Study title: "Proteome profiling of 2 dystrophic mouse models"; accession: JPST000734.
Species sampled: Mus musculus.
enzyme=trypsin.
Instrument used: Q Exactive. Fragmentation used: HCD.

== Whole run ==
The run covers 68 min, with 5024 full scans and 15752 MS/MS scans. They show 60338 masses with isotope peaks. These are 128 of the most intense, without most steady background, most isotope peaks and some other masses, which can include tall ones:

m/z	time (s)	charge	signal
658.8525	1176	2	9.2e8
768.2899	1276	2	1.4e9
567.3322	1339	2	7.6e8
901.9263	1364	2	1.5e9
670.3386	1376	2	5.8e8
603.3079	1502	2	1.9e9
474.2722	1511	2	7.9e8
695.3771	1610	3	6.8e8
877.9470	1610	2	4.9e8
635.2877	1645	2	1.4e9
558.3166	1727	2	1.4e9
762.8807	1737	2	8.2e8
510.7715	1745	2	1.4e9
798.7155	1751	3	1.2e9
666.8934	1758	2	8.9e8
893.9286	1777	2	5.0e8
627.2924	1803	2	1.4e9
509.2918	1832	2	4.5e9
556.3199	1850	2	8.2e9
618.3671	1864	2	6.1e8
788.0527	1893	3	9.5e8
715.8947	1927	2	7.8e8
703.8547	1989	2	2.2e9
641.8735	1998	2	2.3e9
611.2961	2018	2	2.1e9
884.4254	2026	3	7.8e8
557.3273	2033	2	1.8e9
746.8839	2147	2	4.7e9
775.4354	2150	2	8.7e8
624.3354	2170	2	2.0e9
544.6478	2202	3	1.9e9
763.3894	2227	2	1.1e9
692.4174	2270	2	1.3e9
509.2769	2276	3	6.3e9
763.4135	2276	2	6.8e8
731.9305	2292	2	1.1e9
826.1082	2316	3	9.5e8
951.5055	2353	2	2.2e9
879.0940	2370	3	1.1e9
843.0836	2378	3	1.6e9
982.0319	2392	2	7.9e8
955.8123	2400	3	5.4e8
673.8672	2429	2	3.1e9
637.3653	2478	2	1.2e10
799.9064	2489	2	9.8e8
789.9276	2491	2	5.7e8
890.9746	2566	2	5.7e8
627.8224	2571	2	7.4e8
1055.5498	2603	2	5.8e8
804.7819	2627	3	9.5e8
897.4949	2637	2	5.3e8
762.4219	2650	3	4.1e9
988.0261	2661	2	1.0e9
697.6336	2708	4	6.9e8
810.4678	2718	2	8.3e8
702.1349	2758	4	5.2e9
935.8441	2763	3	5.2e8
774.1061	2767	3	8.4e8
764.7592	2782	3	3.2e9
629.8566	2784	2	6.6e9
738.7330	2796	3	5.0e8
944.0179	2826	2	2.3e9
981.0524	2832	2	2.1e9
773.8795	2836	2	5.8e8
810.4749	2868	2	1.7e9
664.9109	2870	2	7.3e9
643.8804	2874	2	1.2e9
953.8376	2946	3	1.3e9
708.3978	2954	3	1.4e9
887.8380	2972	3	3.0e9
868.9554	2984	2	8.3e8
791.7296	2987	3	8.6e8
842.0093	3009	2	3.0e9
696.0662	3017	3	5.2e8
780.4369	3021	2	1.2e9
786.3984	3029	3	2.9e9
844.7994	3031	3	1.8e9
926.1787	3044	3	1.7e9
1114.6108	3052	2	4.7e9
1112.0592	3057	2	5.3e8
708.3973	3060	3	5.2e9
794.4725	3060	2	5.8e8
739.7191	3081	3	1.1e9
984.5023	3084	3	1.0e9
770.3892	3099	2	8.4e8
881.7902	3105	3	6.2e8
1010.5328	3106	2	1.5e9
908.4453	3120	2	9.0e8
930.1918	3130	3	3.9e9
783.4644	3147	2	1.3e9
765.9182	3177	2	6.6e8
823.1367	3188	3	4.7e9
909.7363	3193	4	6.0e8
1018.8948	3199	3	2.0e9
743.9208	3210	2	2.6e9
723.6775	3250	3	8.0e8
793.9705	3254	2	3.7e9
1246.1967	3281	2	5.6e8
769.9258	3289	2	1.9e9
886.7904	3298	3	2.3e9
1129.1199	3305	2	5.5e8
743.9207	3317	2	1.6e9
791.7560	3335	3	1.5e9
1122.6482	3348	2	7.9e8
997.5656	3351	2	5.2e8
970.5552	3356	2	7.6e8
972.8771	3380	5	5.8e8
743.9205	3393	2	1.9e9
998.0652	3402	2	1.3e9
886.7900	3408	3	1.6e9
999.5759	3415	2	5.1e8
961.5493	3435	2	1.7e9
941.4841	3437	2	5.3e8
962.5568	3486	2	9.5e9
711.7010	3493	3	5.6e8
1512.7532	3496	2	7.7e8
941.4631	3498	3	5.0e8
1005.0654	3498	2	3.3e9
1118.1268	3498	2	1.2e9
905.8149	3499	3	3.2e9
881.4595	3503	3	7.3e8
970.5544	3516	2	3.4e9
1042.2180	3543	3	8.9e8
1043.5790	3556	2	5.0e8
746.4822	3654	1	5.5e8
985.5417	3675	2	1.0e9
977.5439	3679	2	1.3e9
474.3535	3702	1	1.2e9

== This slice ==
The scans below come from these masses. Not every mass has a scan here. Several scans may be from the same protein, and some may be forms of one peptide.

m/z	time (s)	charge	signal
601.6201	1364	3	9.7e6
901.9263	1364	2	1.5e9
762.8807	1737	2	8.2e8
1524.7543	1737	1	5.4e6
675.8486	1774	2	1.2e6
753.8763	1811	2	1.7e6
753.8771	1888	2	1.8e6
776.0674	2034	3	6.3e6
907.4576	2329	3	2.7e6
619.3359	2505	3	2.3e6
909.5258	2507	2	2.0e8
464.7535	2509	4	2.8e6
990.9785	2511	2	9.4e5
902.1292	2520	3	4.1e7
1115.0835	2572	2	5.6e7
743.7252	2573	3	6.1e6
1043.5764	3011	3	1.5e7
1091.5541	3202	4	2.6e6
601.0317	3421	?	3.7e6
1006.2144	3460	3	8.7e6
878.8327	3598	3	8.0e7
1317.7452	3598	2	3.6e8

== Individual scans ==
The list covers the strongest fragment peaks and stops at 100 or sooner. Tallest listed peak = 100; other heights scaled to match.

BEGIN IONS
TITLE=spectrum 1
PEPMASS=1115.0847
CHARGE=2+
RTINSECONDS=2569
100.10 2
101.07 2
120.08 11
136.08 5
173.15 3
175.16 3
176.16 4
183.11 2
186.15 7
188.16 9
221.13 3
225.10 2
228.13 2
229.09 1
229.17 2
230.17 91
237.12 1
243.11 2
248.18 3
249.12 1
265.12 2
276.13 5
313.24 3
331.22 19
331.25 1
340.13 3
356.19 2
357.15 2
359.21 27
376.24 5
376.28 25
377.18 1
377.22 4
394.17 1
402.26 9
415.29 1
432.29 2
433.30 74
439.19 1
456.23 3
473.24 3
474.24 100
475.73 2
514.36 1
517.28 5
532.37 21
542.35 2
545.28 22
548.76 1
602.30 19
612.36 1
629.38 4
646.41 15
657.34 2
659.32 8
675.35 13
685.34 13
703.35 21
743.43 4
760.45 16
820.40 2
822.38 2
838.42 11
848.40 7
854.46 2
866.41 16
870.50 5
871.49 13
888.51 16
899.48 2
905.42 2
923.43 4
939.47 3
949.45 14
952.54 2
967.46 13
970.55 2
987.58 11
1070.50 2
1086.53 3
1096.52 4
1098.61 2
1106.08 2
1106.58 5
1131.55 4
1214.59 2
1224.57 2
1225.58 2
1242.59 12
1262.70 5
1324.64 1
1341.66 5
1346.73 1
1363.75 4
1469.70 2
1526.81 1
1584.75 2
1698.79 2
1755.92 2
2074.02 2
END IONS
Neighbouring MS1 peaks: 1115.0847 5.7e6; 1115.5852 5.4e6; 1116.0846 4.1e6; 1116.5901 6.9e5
Call: [+229.1629]-EDAGTYTFQVQNNVGK[+229.1629] - almost certain
Fragment annotation: 101.07 -> Imm-Q | 120.08 -> Imm-F | 136.08 -> Imm-Y | 221.13 -> int TF-28 | 228.13 -> int QV | 229.09 -> int NN | 230.17 -> tag ion | 237.12 -> int TY-28 | 243.11 -> int QN | 249.12 -> int TF | 265.12 -> int TY | 276.13 -> int FQ | 331.22 -> a1 | 356.19 -> int QVQ | 357.15 -> int QNN | 359.21 -> b1 | 376.28 -> y1 | 377.18 -> int TFQ | 415.29 -> y2-18 | 433.30 -> y2 | 456.23 -> b2-18 | 474.24 -> b2 | 514.36 -> y3-18 | 517.28 -> a3 | 532.37 -> y3 | 545.28 -> b3 | 602.30 -> b4 | 629.38 -> y4-17 | 646.41 -> y4 | 675.35 -> a5 | 685.34 -> b5-18 | 703.35 -> b5 | 743.43 -> y5-17 | 760.45 -> y5 | 838.42 -> a6 | 848.40 -> b6-18 | 866.41 -> b6 | 871.49 -> y6-17 | 888.51 -> y6 | 939.47 -> a7 | 949.45 -> b7-18 | 967.46 -> b7 | 970.55 -> y7-17 | 987.58 -> y7 | 1096.52 -> b8-18 | 1098.61 -> y8-17 | 1106.08 -> prec-18^2 | 1106.58 -> prec-17^2 | 1214.59 -> a9 | 1224.57 -> b9-18 | 1225.58 -> b9-18 iso1 | 1242.59 -> b9 | 1262.70 -> y9 | 1324.64 -> b10-17 | 1341.66 -> b10 | 1346.73 -> y10-17 | 1363.75 -> y10 | 1469.70 -> b11 | 1526.81 -> y11 | 1755.92 -> y14

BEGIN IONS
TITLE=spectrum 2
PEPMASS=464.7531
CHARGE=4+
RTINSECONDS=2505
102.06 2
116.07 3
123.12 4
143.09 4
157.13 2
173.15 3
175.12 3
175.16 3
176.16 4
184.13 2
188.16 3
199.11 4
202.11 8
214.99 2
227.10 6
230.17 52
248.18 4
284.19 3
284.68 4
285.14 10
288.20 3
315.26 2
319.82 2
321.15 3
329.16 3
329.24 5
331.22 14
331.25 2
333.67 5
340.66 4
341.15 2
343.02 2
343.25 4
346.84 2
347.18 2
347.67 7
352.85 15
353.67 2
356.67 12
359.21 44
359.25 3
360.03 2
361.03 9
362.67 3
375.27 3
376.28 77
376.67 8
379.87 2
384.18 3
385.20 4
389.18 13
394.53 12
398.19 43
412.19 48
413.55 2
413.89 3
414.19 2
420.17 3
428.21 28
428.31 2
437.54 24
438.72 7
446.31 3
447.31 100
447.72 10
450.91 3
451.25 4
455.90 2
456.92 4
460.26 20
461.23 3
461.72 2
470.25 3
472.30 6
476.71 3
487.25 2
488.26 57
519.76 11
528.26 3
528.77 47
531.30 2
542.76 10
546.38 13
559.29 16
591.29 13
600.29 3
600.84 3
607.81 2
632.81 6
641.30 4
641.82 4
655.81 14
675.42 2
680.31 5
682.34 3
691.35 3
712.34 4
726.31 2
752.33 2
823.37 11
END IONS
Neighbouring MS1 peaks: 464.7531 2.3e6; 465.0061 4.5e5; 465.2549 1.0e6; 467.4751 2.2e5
Call: [+229.1629]-EEAPPPPVPEVAK[+229.1629] plus a calcium ion in place of two protons (+37.947 Da), site not determined - highly likely
Fragment annotation: 102.06 -> Imm-E | 230.17 -> tag ion | 331.22 -> a1 | 359.21 -> b1 | 359.25 -> y1-17 | 376.28 -> y1 | 447.31 -> y2 | 460.26 -> a2 | 470.25 -> b2-18 | 488.26 -> b2 | 531.30 -> a3 | 546.38 -> y3 | 559.29 -> b3

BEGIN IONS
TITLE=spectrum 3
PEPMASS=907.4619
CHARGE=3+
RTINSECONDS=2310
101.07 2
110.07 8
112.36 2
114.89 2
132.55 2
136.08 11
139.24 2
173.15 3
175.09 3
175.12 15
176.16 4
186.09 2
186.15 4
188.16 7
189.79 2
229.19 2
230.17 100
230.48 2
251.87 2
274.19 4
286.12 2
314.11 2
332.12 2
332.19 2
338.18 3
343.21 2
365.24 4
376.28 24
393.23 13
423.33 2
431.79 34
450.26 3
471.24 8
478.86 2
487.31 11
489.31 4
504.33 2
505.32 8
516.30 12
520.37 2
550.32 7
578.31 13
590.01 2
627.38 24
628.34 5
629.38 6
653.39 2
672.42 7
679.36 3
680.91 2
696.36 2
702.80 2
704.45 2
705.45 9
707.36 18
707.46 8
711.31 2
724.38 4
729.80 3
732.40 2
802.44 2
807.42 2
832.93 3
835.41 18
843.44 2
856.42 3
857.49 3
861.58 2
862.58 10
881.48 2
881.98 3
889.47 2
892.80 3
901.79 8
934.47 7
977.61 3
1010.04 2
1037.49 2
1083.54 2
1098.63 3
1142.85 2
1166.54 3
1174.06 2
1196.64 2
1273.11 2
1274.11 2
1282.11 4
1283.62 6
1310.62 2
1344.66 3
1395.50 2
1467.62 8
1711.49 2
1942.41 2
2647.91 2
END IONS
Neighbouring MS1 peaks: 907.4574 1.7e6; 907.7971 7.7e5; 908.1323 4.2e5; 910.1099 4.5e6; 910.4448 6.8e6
Call: [+229.1629]-YGQEQW[+15.9949]EEGDLYDK[+229.1629]EK[+229.1629] - highly likely
Fragment annotation: 101.07 -> Imm-Q | 136.08 -> Imm-Y | 186.09 -> int GQ | 230.17 -> tag ion | 314.11 -> int W[+15.9949]E-18 | 332.12 -> int W[+15.9949]E | 365.24 -> a1 | 376.28 -> y1 | 393.23 -> b1 | 431.79 -> y3^2 | 450.26 -> b2 | 487.31 -> y2-18 | 489.31 -> y4^2 | 505.32 -> y2 | 550.32 -> a3 | 578.31 -> b3 | 627.38 -> y6^2 | 679.36 -> a4 | 707.36 -> b4 | 807.42 -> a5 | 835.41 -> b5 | 862.58 -> y3 | 901.79 -> prec-17^3 | 934.47 -> y11-18^2 | 977.61 -> y4 | 1037.49 -> b6 | 1166.54 -> b7 | 1467.62 -> b10

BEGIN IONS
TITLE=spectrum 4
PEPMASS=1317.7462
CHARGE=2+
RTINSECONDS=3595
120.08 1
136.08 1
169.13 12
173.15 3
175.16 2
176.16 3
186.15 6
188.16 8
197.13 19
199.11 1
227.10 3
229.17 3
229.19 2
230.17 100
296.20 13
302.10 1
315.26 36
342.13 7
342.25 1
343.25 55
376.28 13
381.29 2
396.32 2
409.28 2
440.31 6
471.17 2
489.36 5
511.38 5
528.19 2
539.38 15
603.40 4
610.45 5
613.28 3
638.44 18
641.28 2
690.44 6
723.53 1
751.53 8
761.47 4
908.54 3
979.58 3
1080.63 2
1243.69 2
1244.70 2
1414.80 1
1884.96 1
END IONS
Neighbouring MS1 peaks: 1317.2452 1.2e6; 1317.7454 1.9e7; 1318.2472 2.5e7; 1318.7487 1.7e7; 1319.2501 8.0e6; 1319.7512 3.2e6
Call: [+229.1629]-IPVVLPEDEGIYTAFASNIK[+229.1629] - almost certain
Fragment annotation: 120.08 -> Imm-F | 136.08 -> Imm-Y | 169.13 -> int PV-28 | 197.13 -> int PV | 199.11 -> int PE-28 | 227.10 -> int PE | 230.17 -> tag ion | 296.20 -> int PVV | 302.10 -> int DEG | 315.26 -> a1 | 342.13 -> int PED | 343.25 -> b1 | 376.28 -> y1 | 409.28 -> int PVVL | 440.31 -> b2 | 471.17 -> int PEDE | 489.36 -> y2 | 511.38 -> a3 | 528.19 -> int PEDEG | 539.38 -> b3 | 603.40 -> y3 | 610.45 -> a4 | 638.44 -> b4 | 641.28 -> int PEDEGI | 690.44 -> y4 | 723.53 -> a5 | 751.53 -> b5 | 761.47 -> y5 | 908.54 -> y6 | 979.58 -> y7 | 1080.63 -> y8 | 1243.69 -> y9 | 1244.70 -> y9 iso1

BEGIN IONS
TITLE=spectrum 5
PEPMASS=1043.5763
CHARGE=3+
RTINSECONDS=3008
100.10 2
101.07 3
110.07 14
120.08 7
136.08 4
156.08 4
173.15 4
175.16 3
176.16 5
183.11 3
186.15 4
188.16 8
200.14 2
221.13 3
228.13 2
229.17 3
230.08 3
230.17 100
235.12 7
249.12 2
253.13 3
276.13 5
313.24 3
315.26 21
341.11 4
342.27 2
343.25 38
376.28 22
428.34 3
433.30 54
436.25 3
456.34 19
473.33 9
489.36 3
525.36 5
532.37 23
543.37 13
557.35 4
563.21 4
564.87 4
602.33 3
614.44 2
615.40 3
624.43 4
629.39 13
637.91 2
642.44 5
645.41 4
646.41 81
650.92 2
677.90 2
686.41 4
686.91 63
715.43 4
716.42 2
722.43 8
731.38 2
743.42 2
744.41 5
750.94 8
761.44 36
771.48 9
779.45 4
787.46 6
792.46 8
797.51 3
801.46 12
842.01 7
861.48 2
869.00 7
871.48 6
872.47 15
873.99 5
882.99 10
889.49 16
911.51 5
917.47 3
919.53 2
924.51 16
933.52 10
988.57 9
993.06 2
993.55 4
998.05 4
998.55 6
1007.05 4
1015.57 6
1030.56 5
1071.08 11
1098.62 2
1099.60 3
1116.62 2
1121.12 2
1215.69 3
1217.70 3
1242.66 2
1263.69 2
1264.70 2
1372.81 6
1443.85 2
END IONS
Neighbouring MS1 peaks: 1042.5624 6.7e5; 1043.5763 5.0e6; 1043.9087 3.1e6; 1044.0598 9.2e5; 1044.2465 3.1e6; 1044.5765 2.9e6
Compared with scan 1, the neutral mass is about 899.55 Da heavier. Shared peaks include that scan's y1, y2, y3 and y4.
Call: [+229.1629]-ILSVEK[+229.1629]EDAGTYTFQVQN[+0.9840]NVGK[+229.1629] - highly likely
Fragment annotation: 101.07 -> Imm-Q | 120.08 -> Imm-F | 136.08 -> Imm-Y | 200.14 -> int QV-28 | 221.13 -> int TF-28 | 228.13 -> int QV | 230.08 -> int N[+0.9840]N | 230.17 -> tag ion | 249.12 -> int TF | 276.13 -> int FQ | 315.26 -> a1 | 343.25 -> b1 | 376.28 -> y1 | 428.34 -> a2 | 433.30 -> y2 | 456.34 -> b2 | 525.36 -> b3-18 | 532.37 -> y3 | 543.37 -> b3 | 564.87 -> b6^2 | 602.33 -> int K[+229.1629]ED | 614.44 -> a4 | 624.43 -> b4-18 | 629.39 -> b7^2 | 642.44 -> b4 | 646.41 -> y4 | 677.90 -> b8-18^2 | 686.91 -> b8^2 | 722.43 -> b9^2 | 731.38 -> int EK[+229.1629]ED | 744.41 -> y5-17 | 750.94 -> b10^2 | 761.44 -> y5 | 771.48 -> b5 | 792.46 -> b11-18^2 | 801.46 -> b11^2 | 872.47 -> y6-17 | 873.99 -> b12-18^2 | 882.99 -> b12^2 | 889.49 -> y6 | 924.51 -> b13-18^2 | 933.52 -> b13^2 | 988.57 -> y7 | 998.05 -> b14-18^2 | 998.55 -> b14-17^2 | 1007.05 -> b14^2 | 1071.08 -> b15^2 | 1099.60 -> y8-17 | 1116.62 -> y8 | 1263.69 -> y9 | 1264.70 -> y9 iso1 | 1372.81 -> b8 | 1443.85 -> b9

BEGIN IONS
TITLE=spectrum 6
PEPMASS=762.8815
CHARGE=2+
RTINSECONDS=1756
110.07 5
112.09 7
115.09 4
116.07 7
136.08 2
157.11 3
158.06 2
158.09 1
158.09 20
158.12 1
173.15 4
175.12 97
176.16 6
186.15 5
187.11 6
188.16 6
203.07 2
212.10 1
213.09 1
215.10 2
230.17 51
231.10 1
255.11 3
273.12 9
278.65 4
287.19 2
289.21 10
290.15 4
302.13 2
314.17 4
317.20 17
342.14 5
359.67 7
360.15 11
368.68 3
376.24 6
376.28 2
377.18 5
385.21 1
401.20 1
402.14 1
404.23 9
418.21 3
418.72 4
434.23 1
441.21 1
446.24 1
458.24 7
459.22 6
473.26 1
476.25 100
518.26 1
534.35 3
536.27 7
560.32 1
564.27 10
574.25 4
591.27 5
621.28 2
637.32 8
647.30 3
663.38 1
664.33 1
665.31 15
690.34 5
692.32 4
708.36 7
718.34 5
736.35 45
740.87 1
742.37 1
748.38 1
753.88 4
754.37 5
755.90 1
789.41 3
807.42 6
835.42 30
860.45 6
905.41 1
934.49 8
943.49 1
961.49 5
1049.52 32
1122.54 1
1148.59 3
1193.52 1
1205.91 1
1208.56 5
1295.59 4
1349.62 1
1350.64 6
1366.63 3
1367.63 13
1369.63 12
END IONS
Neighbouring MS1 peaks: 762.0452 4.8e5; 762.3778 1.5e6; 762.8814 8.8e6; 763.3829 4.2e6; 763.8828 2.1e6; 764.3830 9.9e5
Call: [+229.1629]-SSC[+57.0215]TAVVDVSDR - almost certain
Fragment annotation: 112.09 -> Imm-R-17 | 157.11 -> y1-18 | 158.09 -> y1-17 | 175.12 -> y1 | 187.11 -> int VS | 203.07 -> int SD | 215.10 -> int VD | 230.17 -> tag ion | 273.12 -> y2-17 | 289.21 -> a1 | 290.15 -> y2 | 302.13 -> int DVS | 314.17 -> int VVD | 317.20 -> b1 | 360.15 -> y3-17 | 376.24 -> a2 | 377.18 -> y3 | 385.21 -> int AVVD | 401.20 -> int VDVS | 404.23 -> b2 | 458.24 -> y4-18 | 459.22 -> y4-17 | 476.25 -> y4 | 536.27 -> a3 | 564.27 -> b3 | 574.25 -> y5-17 | 591.27 -> y5 | 637.32 -> a4 | 647.30 -> b4-18 | 665.31 -> b4 | 690.34 -> y6 | 708.36 -> a5 | 718.34 -> b5-18 | 736.35 -> b5 | 753.88 -> prec-18^2 | 754.37 -> prec-17^2 | 789.41 -> y7 | 807.42 -> a6 | 835.42 -> b6 | 860.45 -> y8 | 934.49 -> b7 | 943.49 -> y9-18 | 961.49 -> y9 | 1049.52 -> b8 | 1148.59 -> b9 | 1208.56 -> y11 | 1350.64 -> b11

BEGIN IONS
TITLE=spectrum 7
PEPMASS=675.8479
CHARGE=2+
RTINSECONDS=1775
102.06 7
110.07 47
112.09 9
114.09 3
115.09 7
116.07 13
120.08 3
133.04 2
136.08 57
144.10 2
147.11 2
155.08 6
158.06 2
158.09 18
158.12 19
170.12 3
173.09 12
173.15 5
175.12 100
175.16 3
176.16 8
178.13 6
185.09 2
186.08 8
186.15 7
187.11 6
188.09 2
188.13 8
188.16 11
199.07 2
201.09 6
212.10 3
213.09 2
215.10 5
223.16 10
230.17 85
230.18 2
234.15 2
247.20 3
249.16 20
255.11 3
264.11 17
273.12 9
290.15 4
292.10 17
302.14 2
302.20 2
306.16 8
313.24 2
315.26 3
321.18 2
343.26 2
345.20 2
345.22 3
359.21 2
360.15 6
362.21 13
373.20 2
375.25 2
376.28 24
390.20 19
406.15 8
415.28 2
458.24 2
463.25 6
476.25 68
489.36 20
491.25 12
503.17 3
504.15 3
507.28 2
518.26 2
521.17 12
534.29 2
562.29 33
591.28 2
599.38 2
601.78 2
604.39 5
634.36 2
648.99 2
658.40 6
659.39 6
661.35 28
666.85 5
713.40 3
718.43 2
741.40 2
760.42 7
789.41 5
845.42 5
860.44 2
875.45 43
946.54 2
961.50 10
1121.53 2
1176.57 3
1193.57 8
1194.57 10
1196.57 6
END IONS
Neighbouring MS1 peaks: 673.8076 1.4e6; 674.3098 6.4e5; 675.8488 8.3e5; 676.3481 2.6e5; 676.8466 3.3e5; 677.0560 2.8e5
Compared with scan 6, this peptide measures about 174.07 Da lighter. Recurring here: that scan's y1, y2, y4, y5, y7, y8 and y9. Moved by the same mass: scan 6's b3 to 390.20 (b1 here), b4 to 491.25 (b2 here), b5 to 562.29 (b3 here), b6 to 661.35 (b4 here), b7 to 760.42 (b5 here).
Call: [+229.1629]-C[+57.0215]TAVVDVSDR - almost certain
Fragment annotation: 112.09 -> Imm-R-17 | 133.04 -> Imm-C(cam) | 158.09 -> y1-17 | 175.12 -> y1 | 230.17 -> tag ion | 273.12 -> y2-17 | 290.15 -> y2 | 302.14 -> int DVS | 360.15 -> y3-17 | 362.21 -> a1 | 390.20 -> b1 | 458.24 -> y4-18 | 463.25 -> a2 | 476.25 -> y4 | 491.25 -> b2 | 534.29 -> a3 | 562.29 -> b3 | 591.28 -> y5 | 661.35 -> b4 | 666.85 -> prec-18^2 | 760.42 -> b5 | 789.41 -> y7 | 860.44 -> y8 | 875.45 -> b6 | 961.50 -> y9 | 1176.57 -> b9

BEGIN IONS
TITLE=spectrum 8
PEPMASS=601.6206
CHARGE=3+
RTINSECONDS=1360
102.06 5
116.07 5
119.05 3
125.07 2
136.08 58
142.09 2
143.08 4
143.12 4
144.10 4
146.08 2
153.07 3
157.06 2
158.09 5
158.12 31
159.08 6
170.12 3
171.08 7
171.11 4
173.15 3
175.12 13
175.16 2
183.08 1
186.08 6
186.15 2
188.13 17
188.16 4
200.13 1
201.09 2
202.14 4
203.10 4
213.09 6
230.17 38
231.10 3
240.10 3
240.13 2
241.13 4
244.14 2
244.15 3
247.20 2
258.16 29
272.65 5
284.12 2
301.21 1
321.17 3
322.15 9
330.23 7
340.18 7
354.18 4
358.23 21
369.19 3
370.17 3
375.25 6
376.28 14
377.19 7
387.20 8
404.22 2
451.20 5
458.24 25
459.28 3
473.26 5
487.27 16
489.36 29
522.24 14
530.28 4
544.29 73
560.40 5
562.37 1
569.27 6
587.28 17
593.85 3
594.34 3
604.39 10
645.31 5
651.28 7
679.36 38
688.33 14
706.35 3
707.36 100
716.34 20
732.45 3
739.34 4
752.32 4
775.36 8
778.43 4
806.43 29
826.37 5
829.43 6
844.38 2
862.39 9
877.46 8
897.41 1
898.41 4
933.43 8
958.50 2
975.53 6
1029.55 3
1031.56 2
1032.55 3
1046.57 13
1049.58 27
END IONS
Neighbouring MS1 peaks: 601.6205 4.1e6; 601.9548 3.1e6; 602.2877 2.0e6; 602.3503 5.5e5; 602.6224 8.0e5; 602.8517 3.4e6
Call: [+229.1629]-QEGYVASSTEAEM[+15.9949]R - almost certain
Fragment annotation: 102.06 -> Imm-E | 136.08 -> Imm-Y | 153.07 -> y2-17^2 | 158.09 -> y1-17 | 175.12 -> y1 | 230.17 -> tag ion | 258.16 -> y2-64 | 322.15 -> y2 | 330.23 -> a1 | 358.23 -> b1 | 387.20 -> y3-64 | 451.20 -> y3 | 458.24 -> y4-64 | 459.28 -> a2 | 487.27 -> b2 | 522.24 -> y4 | 544.29 -> b3 | 587.28 -> y5-64 | 651.28 -> y5 | 679.36 -> a4 | 688.33 -> y6-64 | 707.36 -> b4 | 752.32 -> y6 | 775.36 -> y7-64 | 778.43 -> a5 | 806.43 -> b5 | 862.39 -> y8-64 | 877.46 -> b6 | 933.43 -> y9-64

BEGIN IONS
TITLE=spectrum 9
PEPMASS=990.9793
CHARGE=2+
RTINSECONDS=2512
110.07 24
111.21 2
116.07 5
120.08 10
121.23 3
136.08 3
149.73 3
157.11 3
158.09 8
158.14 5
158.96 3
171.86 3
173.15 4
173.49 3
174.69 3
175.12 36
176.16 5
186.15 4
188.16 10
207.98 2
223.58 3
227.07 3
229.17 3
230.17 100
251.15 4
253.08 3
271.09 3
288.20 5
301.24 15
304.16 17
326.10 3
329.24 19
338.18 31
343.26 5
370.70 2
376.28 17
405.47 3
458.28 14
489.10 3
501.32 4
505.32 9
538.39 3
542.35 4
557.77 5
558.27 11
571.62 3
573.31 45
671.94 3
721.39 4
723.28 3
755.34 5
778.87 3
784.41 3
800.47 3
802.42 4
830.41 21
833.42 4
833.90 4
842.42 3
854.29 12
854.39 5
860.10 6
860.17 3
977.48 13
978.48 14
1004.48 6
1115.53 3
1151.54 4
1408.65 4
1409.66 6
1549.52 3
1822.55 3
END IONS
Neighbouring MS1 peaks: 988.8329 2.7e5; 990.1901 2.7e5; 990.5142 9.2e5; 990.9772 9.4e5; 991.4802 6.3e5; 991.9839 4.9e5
Call: [+229.1629]-VEDQEFHISSFEER - almost certain
Fragment annotation: 110.07 -> Imm-H | 120.08 -> Imm-F | 157.11 -> y1-18 | 158.09 -> y1-17 | 175.12 -> y1 | 230.17 -> tag ion | 301.24 -> a1 | 304.16 -> y2 | 329.24 -> b1 | 338.18 -> int HIS | 458.28 -> b2 | 557.77 -> b7^2 | 573.31 -> b3 | 802.42 -> a5 | 830.41 -> b5 | 977.48 -> b6 | 978.48 -> b6 iso1 | 1004.48 -> y8 | 1151.54 -> y9 | 1408.65 -> y11 | 1409.66 -> y11 iso1

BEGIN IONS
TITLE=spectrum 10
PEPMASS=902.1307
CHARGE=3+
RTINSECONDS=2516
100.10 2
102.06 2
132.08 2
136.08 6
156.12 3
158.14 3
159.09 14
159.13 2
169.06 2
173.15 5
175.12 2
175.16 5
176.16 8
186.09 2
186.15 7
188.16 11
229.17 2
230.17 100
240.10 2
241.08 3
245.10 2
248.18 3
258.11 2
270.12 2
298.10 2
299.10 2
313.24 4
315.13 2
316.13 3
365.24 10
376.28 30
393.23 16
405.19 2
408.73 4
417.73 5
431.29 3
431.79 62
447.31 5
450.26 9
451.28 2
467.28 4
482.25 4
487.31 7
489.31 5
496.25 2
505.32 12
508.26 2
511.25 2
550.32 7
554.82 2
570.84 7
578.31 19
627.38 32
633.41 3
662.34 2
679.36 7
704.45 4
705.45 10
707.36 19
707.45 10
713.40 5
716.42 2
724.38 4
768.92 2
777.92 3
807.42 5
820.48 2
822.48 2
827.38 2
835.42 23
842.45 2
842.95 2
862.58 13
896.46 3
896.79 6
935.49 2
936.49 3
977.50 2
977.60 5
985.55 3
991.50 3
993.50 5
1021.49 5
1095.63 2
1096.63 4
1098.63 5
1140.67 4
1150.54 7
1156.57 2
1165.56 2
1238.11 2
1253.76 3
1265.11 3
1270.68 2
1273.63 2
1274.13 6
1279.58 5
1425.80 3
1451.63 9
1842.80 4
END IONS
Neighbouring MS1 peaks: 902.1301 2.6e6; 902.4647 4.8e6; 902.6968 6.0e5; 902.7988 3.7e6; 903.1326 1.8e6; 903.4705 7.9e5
Relative to scan 3, the neutral mass is about 15.99 Da lighter. The peaks in common include scan 3's b5, y1, y2, y3, y3^2, y4, y4^2 and y6^2. Moved by the same mass: that scan's b6 to 1021.49, b7 to 1150.54, b10 to 1451.63.
Call: [+229.1629]-YGQEQWEEGDLYDK[+229.1629]EK[+229.1629] - almost certain
Fragment annotation: 102.06 -> Imm-E | 136.08 -> Imm-Y | 159.09 -> Imm-W | 186.09 -> int GQ | 230.17 -> tag ion | 240.10 -> int QE-18 | 258.11 -> int QE | 315.13 -> int GQE | 316.13 -> int WE | 365.24 -> a1 | 376.28 -> y1 | 393.23 -> b1 | 431.79 -> y3^2 | 450.26 -> b2 | 487.31 -> y2-18 | 489.31 -> y4^2 | 505.32 -> y2 | 550.32 -> a3 | 570.84 -> y5^2 | 578.31 -> b3 | 627.38 -> y6^2 | 679.36 -> a4 | 707.36 -> b4 | 713.40 -> y8^2 | 768.92 -> y9-18^2 | 777.92 -> y9^2 | 807.42 -> a5 | 835.42 -> b5 | 842.45 -> y10^2 | 842.95 -> y10^2 iso1 | 862.58 -> y3 | 896.46 -> prec-17^3 | 896.79 -> prec-17^3 iso1 | 935.49 -> y11^2 | 977.60 -> y4 | 993.50 -> a6 | 1021.49 -> b6 | 1140.67 -> y5 | 1150.54 -> b7 | 1156.57 -> y15^2 | 1253.76 -> y6 | 1279.58 -> b8 | 1425.80 -> y8 | 1451.63 -> b10 | 1842.80 -> b13

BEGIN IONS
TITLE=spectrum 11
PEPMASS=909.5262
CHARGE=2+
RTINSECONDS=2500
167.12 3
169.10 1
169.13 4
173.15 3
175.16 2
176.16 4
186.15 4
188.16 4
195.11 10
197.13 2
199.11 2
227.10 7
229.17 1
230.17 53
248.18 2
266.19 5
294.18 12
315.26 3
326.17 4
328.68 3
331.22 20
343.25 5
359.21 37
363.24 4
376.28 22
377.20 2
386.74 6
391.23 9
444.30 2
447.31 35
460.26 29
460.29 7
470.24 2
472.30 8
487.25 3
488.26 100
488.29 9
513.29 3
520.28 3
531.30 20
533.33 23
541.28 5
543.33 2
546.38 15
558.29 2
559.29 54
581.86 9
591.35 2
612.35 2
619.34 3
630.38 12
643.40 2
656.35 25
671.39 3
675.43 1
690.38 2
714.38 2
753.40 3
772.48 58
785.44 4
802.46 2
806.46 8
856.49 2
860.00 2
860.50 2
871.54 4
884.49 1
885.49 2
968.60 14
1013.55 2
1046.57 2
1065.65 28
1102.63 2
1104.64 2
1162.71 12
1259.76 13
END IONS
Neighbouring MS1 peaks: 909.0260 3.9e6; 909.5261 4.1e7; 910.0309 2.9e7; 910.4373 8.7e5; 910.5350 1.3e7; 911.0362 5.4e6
Against scan 2, this peptide measures about 37.95 Da lighter. The peaks in common include that scan's b1, b2, b3, y1, y2 and y3.
Call: [+229.1629]-EEAPPPPVPEVAK[+229.1629] - almost certain
Fragment annotation: 167.12 -> int PP-28 | 169.10 -> int AP | 169.13 -> int PV-28 | 195.11 -> int PP | 197.13 -> int PV | 199.11 -> int PE-28 | 227.10 -> int PE | 230.17 -> tag ion | 294.18 -> int PPV | 326.17 -> int VPE | 331.22 -> a1 | 359.21 -> b1 | 376.28 -> y1 | 391.23 -> int PPPV | 447.31 -> y2 | 460.26 -> a2 | 470.24 -> b2-18 | 488.26 -> b2 | 488.29 -> int PPPPV | 520.28 -> int PPVPE | 531.30 -> a3 | 533.33 -> y8^2 | 541.28 -> b3-18 | 546.38 -> y3 | 559.29 -> b3 | 581.86 -> y9^2 | 619.34 -> int PPVPEV | 630.38 -> y10^2 | 656.35 -> b4 | 675.43 -> y4 | 753.40 -> b5 | 772.48 -> y5 | 871.54 -> y6 | 968.60 -> y7 | 1046.57 -> b8 | 1065.65 -> y8 | 1162.71 -> y9 | 1259.76 -> y10

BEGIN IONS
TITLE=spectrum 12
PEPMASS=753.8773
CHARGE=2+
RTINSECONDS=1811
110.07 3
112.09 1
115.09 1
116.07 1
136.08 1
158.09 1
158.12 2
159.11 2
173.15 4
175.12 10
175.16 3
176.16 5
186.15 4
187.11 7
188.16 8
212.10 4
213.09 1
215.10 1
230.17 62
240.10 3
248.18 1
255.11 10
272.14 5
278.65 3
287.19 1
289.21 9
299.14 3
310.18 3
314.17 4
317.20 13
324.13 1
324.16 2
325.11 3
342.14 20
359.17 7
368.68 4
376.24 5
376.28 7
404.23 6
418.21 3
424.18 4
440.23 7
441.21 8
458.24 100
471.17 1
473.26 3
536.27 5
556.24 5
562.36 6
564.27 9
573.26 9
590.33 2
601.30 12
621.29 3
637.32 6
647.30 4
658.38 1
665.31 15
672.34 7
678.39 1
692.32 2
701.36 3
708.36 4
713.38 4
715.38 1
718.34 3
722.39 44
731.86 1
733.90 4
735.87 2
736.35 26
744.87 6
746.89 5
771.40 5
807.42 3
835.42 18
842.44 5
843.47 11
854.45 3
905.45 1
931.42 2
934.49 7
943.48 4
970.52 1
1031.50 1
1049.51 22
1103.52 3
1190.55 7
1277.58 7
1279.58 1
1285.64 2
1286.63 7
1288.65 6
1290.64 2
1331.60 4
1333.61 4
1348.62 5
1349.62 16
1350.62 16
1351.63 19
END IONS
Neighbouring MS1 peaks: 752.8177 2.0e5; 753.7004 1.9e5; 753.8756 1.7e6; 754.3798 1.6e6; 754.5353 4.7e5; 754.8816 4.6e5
Against scan 6, the neutral mass is about 18.01 Da lighter. Shared peaks include that scan's b2, b3, b4, b5, b6, b7, b8 and y1. Shifted by that mass: scan 6's y2 to 272.14, y3 to 359.17, y4 to 458.24, y5 to 573.26, y6 to 672.34.
Call: [+229.1629]-SSC[+57.0215]TAVVDVSD[-18.0106]R - highly likely
Fragment annotation: 112.09 -> Imm-R-17 | 158.09 -> y1-17 | 159.11 -> int VS-28 | 175.12 -> y1 | 187.11 -> int VS | 215.10 -> int VD | 230.17 -> tag ion | 255.11 -> y2-17 | 272.14 -> y2 | 289.21 -> a1 | 314.17 -> int VVD | 317.20 -> b1 | 342.14 -> y3-17 | 359.17 -> y3 | 376.24 -> a2 | 404.23 -> b2 | 440.23 -> y4-18 | 441.21 -> y4-17 | 458.24 -> y4 | 536.27 -> a3 | 556.24 -> y5-17 | 564.27 -> b3 | 573.26 -> y5 | 637.32 -> a4 | 647.30 -> b4-18 | 665.31 -> b4 | 672.34 -> y6 | 708.36 -> a5 | 718.34 -> b5-18 | 736.35 -> b5 | 744.87 -> prec-18^2 | 771.40 -> y7 | 807.42 -> a6 | 835.42 -> b6 | 842.44 -> y8 | 934.49 -> b7 | 943.48 -> y9 | 1031.50 -> b8-18 | 1049.51 -> b8 | 1103.52 -> y10 | 1190.55 -> y11

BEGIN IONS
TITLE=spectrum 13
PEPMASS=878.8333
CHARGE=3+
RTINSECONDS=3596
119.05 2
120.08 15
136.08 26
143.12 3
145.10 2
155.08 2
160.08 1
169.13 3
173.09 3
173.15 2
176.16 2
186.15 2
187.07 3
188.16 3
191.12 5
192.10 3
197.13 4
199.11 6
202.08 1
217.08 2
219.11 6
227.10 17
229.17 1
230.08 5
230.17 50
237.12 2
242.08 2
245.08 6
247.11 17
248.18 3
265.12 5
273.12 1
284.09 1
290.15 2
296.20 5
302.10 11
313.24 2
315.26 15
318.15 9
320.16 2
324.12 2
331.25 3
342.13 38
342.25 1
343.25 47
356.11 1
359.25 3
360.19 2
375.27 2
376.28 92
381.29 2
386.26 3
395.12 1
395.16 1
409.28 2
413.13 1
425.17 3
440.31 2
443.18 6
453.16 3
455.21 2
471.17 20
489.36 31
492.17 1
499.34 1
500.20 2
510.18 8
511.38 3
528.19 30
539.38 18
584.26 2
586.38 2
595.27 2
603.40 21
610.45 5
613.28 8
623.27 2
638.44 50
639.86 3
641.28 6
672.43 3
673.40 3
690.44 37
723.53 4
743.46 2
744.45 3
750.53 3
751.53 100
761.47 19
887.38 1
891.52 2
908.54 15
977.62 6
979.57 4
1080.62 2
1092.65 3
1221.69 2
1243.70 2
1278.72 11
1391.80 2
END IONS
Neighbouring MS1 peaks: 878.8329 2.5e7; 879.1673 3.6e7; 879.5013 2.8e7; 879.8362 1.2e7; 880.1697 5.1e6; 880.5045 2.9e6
The same neutral mass as scan 4, at another charge and at about the same time. Recurring here: scan 4's y2, y3, y4, y5, y6, y7, y8 and y9.
Call: [+229.1629]-IPVVLPEDEGIYTAFASNIK[+229.1629] - almost certain
Fragment annotation: 120.08 -> Imm-F | 136.08 -> Imm-Y | 145.10 -> int TA-28 | 155.08 -> int TA-18 | 169.13 -> int PV-28 | 173.09 -> int TA | 187.07 -> int EG | 191.12 -> int AF-28 | 197.13 -> int PV | 199.11 -> int PE-28 | 202.08 -> int SN | 217.08 -> int ED-28 | 219.11 -> int AF | 227.10 -> int PE | 230.17 -> tag ion | 237.12 -> int YT-28 | 245.08 -> int ED | 247.11 -> int YT-18 | 265.12 -> int YT | 273.12 -> int ASN | 284.09 -> int DEG-18 | 290.15 -> int AFA | 296.20 -> int PVV | 302.10 -> int DEG | 315.26 -> a1 | 320.16 -> int TAF | 324.12 -> int PED-18 | 342.13 -> int PED | 343.25 -> b1 | 359.25 -> y1-17 | 376.28 -> y1 | 409.28 -> int PVVL | 440.31 -> b2 | 471.17 -> int PEDE | 489.36 -> y2 | 511.38 -> a3 | 528.19 -> int PEDEG | 539.38 -> b3 | 586.38 -> y3-17 | 603.40 -> y3 | 610.45 -> a4 | 638.44 -> b4 | 641.28 -> int PEDEGI | 672.43 -> y4-18 | 673.40 -> y4-17 | 690.44 -> y4 | 723.53 -> a5 | 743.46 -> y5-18 | 744.45 -> y5-17 | 751.53 -> b5 | 761.47 -> y5 | 891.52 -> y6-17 | 908.54 -> y6 | 977.62 -> b7 | 979.57 -> y7 | 1080.62 -> y8 | 1092.65 -> b8 | 1221.69 -> b9 | 1243.70 -> y9 | 1278.72 -> b10 | 1391.80 -> b11

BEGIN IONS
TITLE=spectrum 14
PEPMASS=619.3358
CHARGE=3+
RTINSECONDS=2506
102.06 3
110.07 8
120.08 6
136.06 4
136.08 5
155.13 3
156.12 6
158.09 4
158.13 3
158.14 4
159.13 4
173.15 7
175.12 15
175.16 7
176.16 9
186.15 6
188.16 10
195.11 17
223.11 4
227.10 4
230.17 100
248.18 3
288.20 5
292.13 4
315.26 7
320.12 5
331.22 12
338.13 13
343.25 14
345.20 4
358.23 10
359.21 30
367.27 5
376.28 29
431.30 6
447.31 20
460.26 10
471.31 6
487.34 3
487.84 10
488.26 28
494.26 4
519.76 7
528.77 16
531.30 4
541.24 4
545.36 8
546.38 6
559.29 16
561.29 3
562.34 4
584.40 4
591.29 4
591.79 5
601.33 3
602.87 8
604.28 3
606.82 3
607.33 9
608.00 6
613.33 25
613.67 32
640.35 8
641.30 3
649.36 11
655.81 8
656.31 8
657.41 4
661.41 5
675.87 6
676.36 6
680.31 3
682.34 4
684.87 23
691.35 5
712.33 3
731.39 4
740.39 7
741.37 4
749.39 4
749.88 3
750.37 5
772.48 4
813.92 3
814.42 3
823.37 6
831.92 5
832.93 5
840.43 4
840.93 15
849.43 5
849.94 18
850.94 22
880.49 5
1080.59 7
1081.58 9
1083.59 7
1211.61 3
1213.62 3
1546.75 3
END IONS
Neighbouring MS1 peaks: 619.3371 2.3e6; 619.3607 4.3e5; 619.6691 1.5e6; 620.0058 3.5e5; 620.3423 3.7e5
The same neutral mass as scan 2, in a different charge state and at about the same time. The peaks in common include that scan's b1, b2, b3, y1, y2 and y3.
Call: [+229.1629]-EEAPPPPVPEVAK[+229.1629] plus a calcium ion in place of two protons (+37.947 Da), site not determined - highly likely
Fragment annotation: 102.06 -> Imm-E | 230.17 -> tag ion | 331.22 -> a1 | 359.21 -> b1 | 376.28 -> y1 | 447.31 -> y2 | 460.26 -> a2 | 488.26 -> b2 | 531.30 -> a3 | 546.38 -> y3 | 559.29 -> b3 | 613.33 -> prec-18^3 | 613.67 -> prec-18^3 iso1 | 640.35 -> y10-18^2 | 649.36 -> y10^2 | 675.87 -> y11-18^2 | 676.36 -> y11-17^2 | 684.87 -> y11^2 | 740.39 -> y12-18^2 | 749.39 -> y12^2

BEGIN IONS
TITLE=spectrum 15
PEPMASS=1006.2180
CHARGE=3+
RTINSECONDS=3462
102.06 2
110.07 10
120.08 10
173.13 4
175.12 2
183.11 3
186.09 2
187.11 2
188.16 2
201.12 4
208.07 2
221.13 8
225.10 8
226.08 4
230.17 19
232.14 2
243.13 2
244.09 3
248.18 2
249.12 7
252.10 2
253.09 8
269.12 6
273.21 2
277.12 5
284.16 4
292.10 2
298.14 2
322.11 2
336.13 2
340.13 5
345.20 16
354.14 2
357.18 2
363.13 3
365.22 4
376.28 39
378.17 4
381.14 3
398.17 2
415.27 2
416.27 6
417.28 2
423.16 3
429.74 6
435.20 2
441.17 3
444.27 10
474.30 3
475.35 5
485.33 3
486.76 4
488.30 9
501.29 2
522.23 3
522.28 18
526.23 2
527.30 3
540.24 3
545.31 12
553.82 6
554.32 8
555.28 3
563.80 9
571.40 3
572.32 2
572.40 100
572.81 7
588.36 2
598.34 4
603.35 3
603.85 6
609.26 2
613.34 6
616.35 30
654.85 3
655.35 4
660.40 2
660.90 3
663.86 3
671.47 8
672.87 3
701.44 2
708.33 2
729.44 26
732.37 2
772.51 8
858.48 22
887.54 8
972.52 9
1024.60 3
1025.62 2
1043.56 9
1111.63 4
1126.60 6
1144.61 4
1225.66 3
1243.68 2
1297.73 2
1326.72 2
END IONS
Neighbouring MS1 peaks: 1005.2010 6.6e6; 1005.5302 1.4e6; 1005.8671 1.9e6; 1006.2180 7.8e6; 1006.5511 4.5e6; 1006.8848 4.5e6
Call: [+229.1629]-DVTALENATVTFEVSVSHDTVPVK[+229.1629] - almost certain
Fragment annotation: 102.06 -> Imm-E | 110.07 -> Imm-H | 120.08 -> Imm-F | 173.13 -> int VT-28 | 183.11 -> int VT-18 | 186.09 -> int NA | 187.11 -> int VS | 201.12 -> int VT | 221.13 -> int TF-28 | 225.10 -> int SH | 226.08 -> int EN-18 | 230.17 -> tag ion | 243.13 -> int LE | 244.09 -> int EN | 249.12 -> int TF | 253.09 -> int HD | 277.12 -> int FE | 322.11 -> int SHD-18 | 336.13 -> int HDT-18 | 340.13 -> int SHD | 345.20 -> b1 | 354.14 -> int HDT | 357.18 -> int LEN | 376.28 -> y1 | 378.17 -> int TFE | 416.27 -> a2 | 441.17 -> int SHDT | 444.27 -> b2 | 475.35 -> y2 | 527.30 -> b3-18 | 545.31 -> b3 | 572.40 -> y3 | 588.36 -> a4 | 598.34 -> b4-18 | 616.35 -> b4 | 671.47 -> y4 | 701.44 -> a5 | 729.44 -> b5 | 772.51 -> y5 | 858.48 -> b6 | 887.54 -> y6 | 972.52 -> b7 | 1024.60 -> y7 | 1043.56 -> b8 | 1111.63 -> y8 | 1126.60 -> b9-18 | 1144.61 -> b9 | 1225.66 -> b10-18 | 1243.68 -> b10 | 1297.73 -> y10 | 1326.72 -> b11-18

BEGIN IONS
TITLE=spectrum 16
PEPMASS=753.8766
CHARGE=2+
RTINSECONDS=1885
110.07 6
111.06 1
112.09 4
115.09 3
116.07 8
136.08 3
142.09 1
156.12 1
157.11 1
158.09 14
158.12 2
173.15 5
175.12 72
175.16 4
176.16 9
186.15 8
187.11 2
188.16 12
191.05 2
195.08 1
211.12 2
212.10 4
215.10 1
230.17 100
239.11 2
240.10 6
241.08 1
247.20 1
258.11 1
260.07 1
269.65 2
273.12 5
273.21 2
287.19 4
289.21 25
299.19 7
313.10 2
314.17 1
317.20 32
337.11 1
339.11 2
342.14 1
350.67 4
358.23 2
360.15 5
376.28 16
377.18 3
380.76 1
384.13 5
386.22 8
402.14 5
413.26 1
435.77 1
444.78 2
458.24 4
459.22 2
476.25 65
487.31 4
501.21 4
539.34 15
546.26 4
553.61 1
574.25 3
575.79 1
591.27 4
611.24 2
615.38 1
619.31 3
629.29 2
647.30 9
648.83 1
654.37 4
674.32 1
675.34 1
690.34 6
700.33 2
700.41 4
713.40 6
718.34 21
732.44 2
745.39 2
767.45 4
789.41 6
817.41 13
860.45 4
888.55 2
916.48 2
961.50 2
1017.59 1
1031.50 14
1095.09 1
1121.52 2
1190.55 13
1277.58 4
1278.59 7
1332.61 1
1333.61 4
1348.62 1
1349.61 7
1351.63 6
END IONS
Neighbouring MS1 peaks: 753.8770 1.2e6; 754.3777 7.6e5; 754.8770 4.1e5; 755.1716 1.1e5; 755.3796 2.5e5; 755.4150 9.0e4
Same precursor as scan 12. A modification may sit on another residue here, which would move the fragments between the two sites. Shared peaks include scan 12's b1, y1 and y11.
Call: [+229.1629]-SS[-18.0106]C[+57.0215]TAVVDVSDR - highly likely
Fragment annotation: 112.09 -> Imm-R-17 | 157.11 -> y1-18 | 158.09 -> y1-17 | 175.12 -> y1 | 187.11 -> int VS | 215.10 -> int VD | 230.17 -> tag ion | 273.12 -> y2-17 | 289.21 -> a1 | 314.17 -> int VVD | 317.20 -> b1 | 358.23 -> a2 | 360.15 -> y3-17 | 377.18 -> y3 | 386.22 -> b2 | 402.14 -> int S[-18.0106]C[+57.0215]TA | 458.24 -> y4-18 | 459.22 -> y4-17 | 476.25 -> y4 | 546.26 -> b3 | 574.25 -> y5-17 | 591.27 -> y5 | 619.31 -> a4 | 629.29 -> b4-18 | 647.30 -> b4 | 690.34 -> y6 | 700.33 -> b5-18 | 718.34 -> b5 | 789.41 -> y7 | 817.41 -> b6 | 860.45 -> y8 | 916.48 -> b7 | 961.50 -> y9 | 1031.50 -> b8 | 1121.52 -> y10 | 1190.55 -> y11

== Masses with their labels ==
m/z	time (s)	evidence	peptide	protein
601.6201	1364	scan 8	[+229.1629]-QEGYVASSTEAEM[+15.9949]R	Ttn
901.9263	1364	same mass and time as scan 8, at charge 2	[+229.1629]-QEGYVASSTEAEM[+15.9949]R	Ttn
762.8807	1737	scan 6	[+229.1629]-SSC[+57.0215]TAVVDVSDR	Ttn
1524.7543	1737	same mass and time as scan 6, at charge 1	[+229.1629]-SSC[+57.0215]TAVVDVSDR	Ttn
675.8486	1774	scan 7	[+229.1629]-C[+57.0215]TAVVDVSDR	Ttn
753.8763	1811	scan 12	[+229.1629]-SSC[+57.0215]TAVVDVSD[-18.0106]R	Ttn
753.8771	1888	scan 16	[+229.1629]-SS[-18.0106]C[+57.0215]TAVVDVSDR	Ttn
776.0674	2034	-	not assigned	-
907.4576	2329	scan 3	[+229.1629]-YGQEQW[+15.9949]EEGDLYDK[+229.1629]EK[+229.1629]	Ttn
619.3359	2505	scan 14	[+229.1629]-EEAPPPPVPEVAK[+229.1629] with a calcium ion in place of two protons (+37.947 Da) (unlocalised)	a variant or close relative of Ttn
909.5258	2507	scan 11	[+229.1629]-EEAPPPPVPEVAK[+229.1629]	a variant or close relative of Ttn
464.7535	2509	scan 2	[+229.1629]-EEAPPPPVPEVAK[+229.1629] with a calcium ion in place of two protons (+37.947 Da); the site is not settled	a variant or close relative of Ttn
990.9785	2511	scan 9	[+229.1629]-VEDQEFHISSFEER	Ttn
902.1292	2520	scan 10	[+229.1629]-YGQEQWEEGDLYDK[+229.1629]EK[+229.1629]	Ttn
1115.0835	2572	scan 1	[+229.1629]-EDAGTYTFQVQNNVGK[+229.1629]	Ttn
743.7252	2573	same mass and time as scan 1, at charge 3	[+229.1629]-EDAGTYTFQVQNNVGK[+229.1629]	Ttn
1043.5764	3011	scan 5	[+229.1629]-ILSVEK[+229.1629]EDAGTYTFQVQN[+0.9840]NVGK[+229.1629]	Ttn
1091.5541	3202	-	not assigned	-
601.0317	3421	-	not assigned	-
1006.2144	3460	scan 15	[+229.1629]-DVTALENATVTFEVSVSHDTVPVK[+229.1629]	Ttn
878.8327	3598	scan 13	[+229.1629]-IPVVLPEDEGIYTAFASNIK[+229.1629]	Ttn
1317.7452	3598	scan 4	[+229.1629]-IPVVLPEDEGIYTAFASNIK[+229.1629]	Ttn

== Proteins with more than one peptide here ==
- Scans 1, 2, 3, 4, 5, 6, 7, 8, 9, 10, 11, 12, 13, 14, 15 and 16: 10 peptides of Titin (Ttn, A2ASS6) or of its close relatives.